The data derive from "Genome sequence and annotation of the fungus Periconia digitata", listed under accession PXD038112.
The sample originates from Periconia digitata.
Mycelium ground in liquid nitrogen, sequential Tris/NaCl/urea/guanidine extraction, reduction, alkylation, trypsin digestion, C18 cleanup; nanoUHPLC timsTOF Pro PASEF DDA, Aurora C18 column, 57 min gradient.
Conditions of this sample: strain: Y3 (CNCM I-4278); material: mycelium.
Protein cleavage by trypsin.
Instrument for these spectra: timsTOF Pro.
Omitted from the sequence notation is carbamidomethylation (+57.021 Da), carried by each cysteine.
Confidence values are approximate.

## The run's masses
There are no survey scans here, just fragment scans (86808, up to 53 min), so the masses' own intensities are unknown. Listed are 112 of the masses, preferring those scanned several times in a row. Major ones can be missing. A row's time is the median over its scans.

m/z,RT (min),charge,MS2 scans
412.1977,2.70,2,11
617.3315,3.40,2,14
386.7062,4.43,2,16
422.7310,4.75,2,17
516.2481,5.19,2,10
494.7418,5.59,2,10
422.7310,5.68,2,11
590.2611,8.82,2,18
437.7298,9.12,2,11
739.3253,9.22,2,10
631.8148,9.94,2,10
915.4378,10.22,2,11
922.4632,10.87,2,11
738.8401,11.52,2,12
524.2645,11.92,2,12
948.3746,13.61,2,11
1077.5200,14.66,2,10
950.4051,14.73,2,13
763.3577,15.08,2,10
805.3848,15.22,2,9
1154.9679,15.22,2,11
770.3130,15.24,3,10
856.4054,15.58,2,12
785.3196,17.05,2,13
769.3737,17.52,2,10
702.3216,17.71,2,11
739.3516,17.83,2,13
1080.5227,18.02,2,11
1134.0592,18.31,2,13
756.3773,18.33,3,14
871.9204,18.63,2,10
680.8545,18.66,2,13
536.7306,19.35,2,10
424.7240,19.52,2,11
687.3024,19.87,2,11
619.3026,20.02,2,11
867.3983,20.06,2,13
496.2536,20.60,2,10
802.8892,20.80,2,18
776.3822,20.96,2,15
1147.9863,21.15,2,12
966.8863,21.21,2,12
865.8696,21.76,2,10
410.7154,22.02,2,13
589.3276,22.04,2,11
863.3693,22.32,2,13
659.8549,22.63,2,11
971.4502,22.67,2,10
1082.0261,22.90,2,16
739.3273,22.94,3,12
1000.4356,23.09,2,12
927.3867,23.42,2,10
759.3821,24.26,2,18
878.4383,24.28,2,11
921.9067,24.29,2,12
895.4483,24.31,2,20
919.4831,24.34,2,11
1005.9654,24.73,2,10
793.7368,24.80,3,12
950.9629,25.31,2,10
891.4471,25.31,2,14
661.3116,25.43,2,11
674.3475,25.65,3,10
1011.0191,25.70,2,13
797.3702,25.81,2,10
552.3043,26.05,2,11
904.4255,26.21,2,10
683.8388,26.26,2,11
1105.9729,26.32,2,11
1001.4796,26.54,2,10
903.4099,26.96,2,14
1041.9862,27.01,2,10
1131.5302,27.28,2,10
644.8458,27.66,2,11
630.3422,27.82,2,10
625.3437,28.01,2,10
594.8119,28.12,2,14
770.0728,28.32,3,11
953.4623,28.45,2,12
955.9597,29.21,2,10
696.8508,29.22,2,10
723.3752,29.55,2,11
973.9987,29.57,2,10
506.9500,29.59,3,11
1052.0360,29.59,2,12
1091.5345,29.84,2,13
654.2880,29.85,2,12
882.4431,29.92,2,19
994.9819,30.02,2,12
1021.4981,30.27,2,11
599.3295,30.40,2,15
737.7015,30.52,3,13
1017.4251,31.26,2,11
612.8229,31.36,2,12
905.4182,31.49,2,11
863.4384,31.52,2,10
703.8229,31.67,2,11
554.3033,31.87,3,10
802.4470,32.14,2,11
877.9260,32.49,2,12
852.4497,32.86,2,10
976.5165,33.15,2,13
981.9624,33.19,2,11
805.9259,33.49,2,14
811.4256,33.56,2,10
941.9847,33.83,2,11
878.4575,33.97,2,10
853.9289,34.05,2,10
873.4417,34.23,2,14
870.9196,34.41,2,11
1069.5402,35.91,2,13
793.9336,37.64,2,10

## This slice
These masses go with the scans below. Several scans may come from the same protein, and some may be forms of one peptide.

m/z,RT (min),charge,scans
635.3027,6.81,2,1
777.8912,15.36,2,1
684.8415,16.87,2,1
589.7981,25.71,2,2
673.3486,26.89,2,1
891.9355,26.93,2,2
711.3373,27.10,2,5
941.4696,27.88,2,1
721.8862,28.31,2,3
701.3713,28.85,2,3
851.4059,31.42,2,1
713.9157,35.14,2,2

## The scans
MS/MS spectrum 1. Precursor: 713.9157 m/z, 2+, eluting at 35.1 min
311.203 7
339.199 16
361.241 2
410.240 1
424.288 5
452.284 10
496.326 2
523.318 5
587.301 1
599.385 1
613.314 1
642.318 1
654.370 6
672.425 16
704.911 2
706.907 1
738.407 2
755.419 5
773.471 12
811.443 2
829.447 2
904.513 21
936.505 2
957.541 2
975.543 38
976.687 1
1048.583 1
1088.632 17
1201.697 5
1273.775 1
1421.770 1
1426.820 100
Peak labels:
  339.199 b4
  361.241 y3
  424.288 a5
  452.284 b5
  523.318 b6
  654.370 b7
  672.425 y6
  704.911 precursor-H2O(2+)
  755.419 b8
  773.471 y7
  904.513 y8
  957.541 y9-H2O
  975.543 y9
  1048.583 b11-H2O
  1088.632 y10
  1201.697 y11
  1426.820 precursor
Best match: PGALIAMTPTITLK - 90%

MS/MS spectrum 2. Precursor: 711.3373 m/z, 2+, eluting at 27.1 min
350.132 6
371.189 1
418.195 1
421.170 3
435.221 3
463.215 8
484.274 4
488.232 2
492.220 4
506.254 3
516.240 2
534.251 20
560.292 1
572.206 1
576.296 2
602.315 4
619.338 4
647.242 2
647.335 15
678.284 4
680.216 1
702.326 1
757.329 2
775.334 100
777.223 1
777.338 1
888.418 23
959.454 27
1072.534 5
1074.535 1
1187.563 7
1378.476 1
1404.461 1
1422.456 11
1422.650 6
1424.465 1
Peak labels: none made
Best match: unidentified

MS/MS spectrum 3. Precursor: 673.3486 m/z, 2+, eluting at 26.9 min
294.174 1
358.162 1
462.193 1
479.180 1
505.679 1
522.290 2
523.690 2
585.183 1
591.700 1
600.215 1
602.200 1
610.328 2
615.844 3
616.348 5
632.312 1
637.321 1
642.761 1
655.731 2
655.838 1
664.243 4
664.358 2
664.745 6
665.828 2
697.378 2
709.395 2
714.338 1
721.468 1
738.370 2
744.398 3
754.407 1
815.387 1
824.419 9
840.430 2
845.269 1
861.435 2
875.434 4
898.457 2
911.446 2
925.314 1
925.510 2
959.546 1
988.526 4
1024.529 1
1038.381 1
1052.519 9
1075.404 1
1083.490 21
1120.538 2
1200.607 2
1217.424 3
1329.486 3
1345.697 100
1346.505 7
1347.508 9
Peak labels:
  522.290 y4
  610.328 b5
  615.844 y10(2+)
  637.321 y5
  664.358 precursor-H2O(2+)
  709.395 b6
  824.419 b7
  1345.697 precursor
Best match: DRPQLVDVEFK - 80%; or anything else - 20%

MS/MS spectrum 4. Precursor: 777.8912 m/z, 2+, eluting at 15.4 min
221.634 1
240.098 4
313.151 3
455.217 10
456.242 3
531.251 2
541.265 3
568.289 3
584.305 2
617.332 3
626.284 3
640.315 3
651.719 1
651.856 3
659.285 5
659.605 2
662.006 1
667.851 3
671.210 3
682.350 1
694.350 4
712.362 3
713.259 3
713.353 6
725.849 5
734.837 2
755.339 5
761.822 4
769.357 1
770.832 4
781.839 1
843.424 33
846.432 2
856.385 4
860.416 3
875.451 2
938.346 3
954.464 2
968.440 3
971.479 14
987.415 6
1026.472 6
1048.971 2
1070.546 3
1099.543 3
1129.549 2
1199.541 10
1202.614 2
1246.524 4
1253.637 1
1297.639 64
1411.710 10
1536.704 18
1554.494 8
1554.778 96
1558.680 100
Peak labels:
  456.242 b5
  541.265 y9-H2O(2+)
  584.305 b6
  617.332 y5
  640.315 y11-H2O(2+)
  694.350 b7-H2O
  712.362 b7
  843.424 y7
  954.464 y8-NH3
  971.479 y8
  1099.543 y9
  1297.639 y11
  1554.778 precursor
Best match: GSLPTQQPESNLQR - 90%

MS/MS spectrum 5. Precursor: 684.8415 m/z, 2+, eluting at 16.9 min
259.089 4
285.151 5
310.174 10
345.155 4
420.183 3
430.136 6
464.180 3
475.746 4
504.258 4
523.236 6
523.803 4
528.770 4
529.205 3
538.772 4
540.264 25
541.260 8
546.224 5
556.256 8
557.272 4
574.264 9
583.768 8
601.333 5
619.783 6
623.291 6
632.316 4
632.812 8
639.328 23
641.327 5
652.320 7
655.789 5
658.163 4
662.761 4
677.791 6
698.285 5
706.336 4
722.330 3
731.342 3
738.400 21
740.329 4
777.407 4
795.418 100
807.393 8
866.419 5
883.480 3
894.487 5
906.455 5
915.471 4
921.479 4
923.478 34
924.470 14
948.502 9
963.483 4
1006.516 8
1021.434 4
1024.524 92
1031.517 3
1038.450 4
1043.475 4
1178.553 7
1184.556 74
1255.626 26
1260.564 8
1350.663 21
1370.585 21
Peak labels:
  310.174 y2
  345.155 b3
  504.258 y9-NH3(2+)
  523.236 y4-NH3
  540.264 y4
  556.256 b5-H2O
  574.264 b5
  583.768 y10-H2O(2+)
  619.783 y11-NH3(2+)
  639.328 y5
  738.400 y6
  777.407 y7-H2O
  795.418 y7
  906.455 y8-NH3
  923.478 y8
  1006.516 y9-H2O
  1024.524 y9
  1184.556 y10
Best match: LACTQGVVTEYK - 99%

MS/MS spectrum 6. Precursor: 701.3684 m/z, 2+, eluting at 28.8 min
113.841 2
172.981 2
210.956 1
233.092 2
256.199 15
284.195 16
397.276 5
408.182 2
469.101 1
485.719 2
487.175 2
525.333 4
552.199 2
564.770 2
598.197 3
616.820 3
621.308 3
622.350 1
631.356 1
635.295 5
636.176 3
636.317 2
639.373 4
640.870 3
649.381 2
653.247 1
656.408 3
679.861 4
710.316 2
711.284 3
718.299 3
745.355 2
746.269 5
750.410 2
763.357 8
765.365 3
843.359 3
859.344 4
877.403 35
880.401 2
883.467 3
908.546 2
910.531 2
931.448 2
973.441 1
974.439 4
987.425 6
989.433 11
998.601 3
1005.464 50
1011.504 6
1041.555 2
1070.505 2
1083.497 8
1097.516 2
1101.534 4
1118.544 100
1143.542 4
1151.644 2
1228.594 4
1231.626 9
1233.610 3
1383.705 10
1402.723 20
Peak labels:
  256.199 a3
  284.195 b3
  397.276 b4
  525.333 b5
  635.295 y5
  877.403 y7
  1005.464 y8
  1101.534 y9-NH3
  1118.544 y9
Best match: AIVLQELSNVCR - 35%; or anything else - 65%

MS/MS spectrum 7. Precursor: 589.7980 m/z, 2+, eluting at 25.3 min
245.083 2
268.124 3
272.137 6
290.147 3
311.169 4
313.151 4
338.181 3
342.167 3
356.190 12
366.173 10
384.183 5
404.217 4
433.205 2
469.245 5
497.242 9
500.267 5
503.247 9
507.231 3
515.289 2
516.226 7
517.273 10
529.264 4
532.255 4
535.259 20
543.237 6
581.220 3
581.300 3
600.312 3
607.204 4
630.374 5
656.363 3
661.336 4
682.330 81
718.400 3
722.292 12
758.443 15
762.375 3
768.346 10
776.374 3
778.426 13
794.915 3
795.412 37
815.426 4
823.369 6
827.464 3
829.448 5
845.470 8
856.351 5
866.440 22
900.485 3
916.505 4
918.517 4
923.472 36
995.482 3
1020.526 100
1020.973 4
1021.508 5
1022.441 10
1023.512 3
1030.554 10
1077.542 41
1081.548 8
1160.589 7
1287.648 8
Peak labels:
  313.151 b4
  356.190 a5
  366.173 b5-H2O
  384.183 b5
  404.217 y3
  535.259 y4
  581.300 precursor-NH3(2+)
  682.330 y5
  795.412 y6
  866.440 y7
  923.472 y8
  1020.526 y9
  1077.542 y10
Best match: TGPGAIFMQTR - 99%

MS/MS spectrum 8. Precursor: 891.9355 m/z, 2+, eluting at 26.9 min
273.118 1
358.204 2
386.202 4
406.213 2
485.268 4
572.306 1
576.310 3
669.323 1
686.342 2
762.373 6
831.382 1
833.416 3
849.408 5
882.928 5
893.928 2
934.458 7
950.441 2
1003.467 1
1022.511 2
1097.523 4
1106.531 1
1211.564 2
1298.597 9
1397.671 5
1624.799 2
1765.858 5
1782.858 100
Peak labels:
  273.118 b4
  358.204 a5
  386.202 b5
  406.213 y3
  485.268 b6
  572.306 b7
  576.310 y5
  669.323 b8-NH3
  686.342 b8
  762.373 y7
  831.382 b9-H2O
  833.416 y8
  849.408 b9
  882.928 precursor-H2O(2+)
  934.458 y9
  950.441 b10
  1003.467 b11-H2O
  1097.523 y10
  1211.564 y11
  1298.597 y12
  1397.671 y13
  1624.799 y16
  1782.858 precursor
Best match: ASGGIVSNYTAGEGLVCK - 99%

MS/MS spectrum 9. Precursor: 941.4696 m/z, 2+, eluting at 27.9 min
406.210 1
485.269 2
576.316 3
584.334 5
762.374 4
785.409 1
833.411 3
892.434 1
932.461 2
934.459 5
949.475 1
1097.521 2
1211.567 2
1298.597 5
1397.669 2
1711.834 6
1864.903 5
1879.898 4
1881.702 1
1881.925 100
Compared with scan 8, this peptide measures about 99.07 Da heavier. Shared peaks include that scan's y5, y7, y8, y9, y10, y11, y12 and y13. Shifted by that mass: that scan's b5 to 485.269 (b6 here), b6 to 584.334 (b7 here), b8 to 785.409 (b9 here).
Peak labels:
  406.210 y3
  485.269 b6
  576.316 y5
  584.334 b7
  762.374 y7
  785.409 b9
  833.411 y8
  932.461 precursor-H2O(2+)
  934.459 y9
  1097.521 y10
  1211.567 y11
  1298.597 y12
  1397.669 y13
  1711.834 y17
  1881.925 precursor
Best match: VASGGIVSNYTAGEGLVCK - 99%

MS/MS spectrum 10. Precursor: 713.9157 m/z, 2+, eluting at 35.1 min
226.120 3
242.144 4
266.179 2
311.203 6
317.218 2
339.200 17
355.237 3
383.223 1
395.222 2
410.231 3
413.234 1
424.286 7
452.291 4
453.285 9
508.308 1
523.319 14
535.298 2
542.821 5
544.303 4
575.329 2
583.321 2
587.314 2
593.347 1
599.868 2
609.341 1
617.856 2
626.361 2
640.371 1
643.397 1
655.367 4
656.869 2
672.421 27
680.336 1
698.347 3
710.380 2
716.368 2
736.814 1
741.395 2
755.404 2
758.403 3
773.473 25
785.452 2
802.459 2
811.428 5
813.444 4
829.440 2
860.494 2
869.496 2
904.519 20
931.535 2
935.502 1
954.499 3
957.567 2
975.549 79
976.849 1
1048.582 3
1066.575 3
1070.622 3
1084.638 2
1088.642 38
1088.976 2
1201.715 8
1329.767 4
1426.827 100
Same precursor as scan 1 and at about the same time. The peaks in common include that scan's b6, b8, y6, y7, y8, y9, y10 and y11.
Peak labels:
  226.120 b3
  339.200 b4
  413.234 internal TPTI
  424.286 a5
  452.291 b5
  523.319 b6
  656.869 y13-NH3(2+)
  672.421 y6
  755.404 b8
  773.473 y7
  904.519 y8
  935.502 b10-H2O
  975.549 y9
  1048.582 b11-H2O
  1066.575 b11
  1070.622 y10-H2O
  1088.642 y10
  1201.715 y11
  1329.767 y13
  1426.827 precursor
Best match: PGALIAMTPTITLK - 99%

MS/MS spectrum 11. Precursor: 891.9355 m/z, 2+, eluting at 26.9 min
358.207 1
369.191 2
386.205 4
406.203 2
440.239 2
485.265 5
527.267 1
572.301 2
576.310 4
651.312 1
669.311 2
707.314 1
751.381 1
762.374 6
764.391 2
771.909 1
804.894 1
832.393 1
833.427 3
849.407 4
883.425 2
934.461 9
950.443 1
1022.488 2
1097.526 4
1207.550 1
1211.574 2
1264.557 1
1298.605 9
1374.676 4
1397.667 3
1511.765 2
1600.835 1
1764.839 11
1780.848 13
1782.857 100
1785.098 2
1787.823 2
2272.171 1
The same precursor as scan 8 and at about the same time. Shared peaks include scan 8's y5, y7, y8, y9, y10, y11, y12 and y13.
Peak labels:
  358.207 a5
  386.205 b5
  485.265 b6
  572.301 b7
  576.310 y5
  669.311 b8-NH3
  762.374 y7
  832.393 b9-NH3
  833.427 y8
  849.407 b9
  883.425 precursor-NH3(2+)
  934.461 y9
  950.443 b10
  1097.526 y10
  1207.550 b13
  1211.574 y11
  1264.557 b14
  1298.605 y12
  1397.667 y13
  1782.857 precursor
Best match: ASGGIVSNYTAGEGLVCK - 99%

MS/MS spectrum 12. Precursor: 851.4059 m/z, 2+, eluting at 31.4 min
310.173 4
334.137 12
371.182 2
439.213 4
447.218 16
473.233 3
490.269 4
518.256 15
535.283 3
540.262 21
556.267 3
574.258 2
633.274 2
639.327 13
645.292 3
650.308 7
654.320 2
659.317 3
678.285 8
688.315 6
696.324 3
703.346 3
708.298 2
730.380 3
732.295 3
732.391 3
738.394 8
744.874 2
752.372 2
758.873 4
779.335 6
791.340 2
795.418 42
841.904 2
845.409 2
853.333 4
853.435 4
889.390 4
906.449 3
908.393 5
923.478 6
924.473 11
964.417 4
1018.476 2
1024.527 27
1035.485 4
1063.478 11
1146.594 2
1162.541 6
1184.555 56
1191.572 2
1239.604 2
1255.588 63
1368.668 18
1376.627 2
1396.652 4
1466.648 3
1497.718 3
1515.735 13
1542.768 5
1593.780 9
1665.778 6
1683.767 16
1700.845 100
Against scan 5, the neutral mass is about 333.13 Da heavier. The peaks in common include scan 5's y2, y4, y5, y6, y7, y8, y9 and y10. Shifted by that mass: scan 5's b3 to 678.285 (b6 here).
Peak labels:
  310.173 y2
  334.137 b3
  439.213 y3
  447.218 b4
  518.256 b5
  540.262 y4
  639.327 y5
  678.285 b6
  738.394 y6
  779.335 b7
  795.418 y7
  889.390 b8-H2O
  906.449 y8-NH3
  923.478 y8
  964.417 b9
  1024.527 y9
  1035.485 a10
  1063.478 b10
  1162.541 b11
  1184.555 y10
  1255.588 y11
  1368.668 y12
  1497.718 y13-H2O
  1515.735 y13
Best match: DAFLACTQGVVTEYK - 99%

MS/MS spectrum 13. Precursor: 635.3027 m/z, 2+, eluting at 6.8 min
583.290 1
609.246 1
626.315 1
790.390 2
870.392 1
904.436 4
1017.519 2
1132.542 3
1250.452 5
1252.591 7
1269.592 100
Peak labels:
  790.390 y8
  904.436 y9
  1017.519 y10
  1132.542 y11
Best match: HDINPSTAASEK - 90%

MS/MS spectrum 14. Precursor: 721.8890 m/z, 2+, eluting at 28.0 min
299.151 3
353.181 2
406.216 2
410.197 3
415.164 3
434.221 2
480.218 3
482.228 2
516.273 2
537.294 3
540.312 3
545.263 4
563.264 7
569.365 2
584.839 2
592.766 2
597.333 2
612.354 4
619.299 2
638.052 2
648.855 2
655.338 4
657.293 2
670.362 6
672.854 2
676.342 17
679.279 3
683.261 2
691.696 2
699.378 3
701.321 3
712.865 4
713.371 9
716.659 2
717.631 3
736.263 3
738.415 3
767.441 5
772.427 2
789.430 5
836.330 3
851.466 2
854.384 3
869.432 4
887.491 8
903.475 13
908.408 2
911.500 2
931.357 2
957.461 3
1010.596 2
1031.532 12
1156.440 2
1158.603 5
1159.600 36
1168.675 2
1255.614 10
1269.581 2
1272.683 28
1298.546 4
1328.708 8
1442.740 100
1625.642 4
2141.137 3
Peak labels:
  434.221 y4
  516.273 y9(2+)
  540.312 b6
  545.263 y5-H2O
  563.264 y5
  676.342 y6
  713.371 precursor-NH3(2+)
  767.441 b8
  789.430 y7
  903.475 y8
  1031.532 y9
  1159.600 y11
  1272.683 y12
Best match: VAIGAQNILEGTEK - 99%

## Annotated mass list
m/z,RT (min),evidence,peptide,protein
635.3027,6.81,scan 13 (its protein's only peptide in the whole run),HDINPSTAASEK,DUF1770-domain-containing protein (A0A9W4UJL4) (rests on one peptide)
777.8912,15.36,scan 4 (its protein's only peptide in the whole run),GSLPTQQPESNLQR,Amino acid permease 2 (A0A9W4UIG5) (rests on one peptide)
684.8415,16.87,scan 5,LACTQGVVTEYK,"Altered inheritance of mitochondria protein 24, mitochondrial (A0A9W4UDP7)"
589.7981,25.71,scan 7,TGPGAIFMQTR,"Altered inheritance of mitochondria protein 24, mitochondrial (A0A9W4UDP7)"
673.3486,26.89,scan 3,DRPQLVDVEFK (uncertain),"Autophagy-related protein 2 (A0A9W4XKL7), if the peptide is right"
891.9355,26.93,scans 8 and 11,ASGGIVSNYTAGEGLVCK,"Altered inheritance of mitochondria protein 24, mitochondrial (A0A9W4UDP7)"
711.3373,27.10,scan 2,unknown,-
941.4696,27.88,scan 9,VASGGIVSNYTAGEGLVCK,"Altered inheritance of mitochondria protein 24, mitochondrial (A0A9W4UDP7)"
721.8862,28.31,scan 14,VAIGAQNILEGTEK,Autophagy-related protein 2 (A0A9W4XKL7)
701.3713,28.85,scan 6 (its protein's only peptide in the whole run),AIVLQELSNVCR (only a guess),"Uncharacterized protein (A0A9W4U6Y4), if the peptide is right (rests on one peptide)"
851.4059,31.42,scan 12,DAFLACTQGVVTEYK,"Altered inheritance of mitochondria protein 24, mitochondrial (A0A9W4UDP7)"
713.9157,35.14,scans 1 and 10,PGALIAMTPTITLK,"Altered inheritance of mitochondria protein 24, mitochondrial (A0A9W4UDP7)"

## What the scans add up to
- Scans 1, 5, 7, 8, 9, 10, 11 and 12: 6 peptides of Altered inheritance of mitochondria protein 24, mitochondrial (PDIGIT_LOCUS6868, A0A9W4UDP7). These scans cover residues 218-231, 284-298, 361-379 and 381-391 of its 409 residues.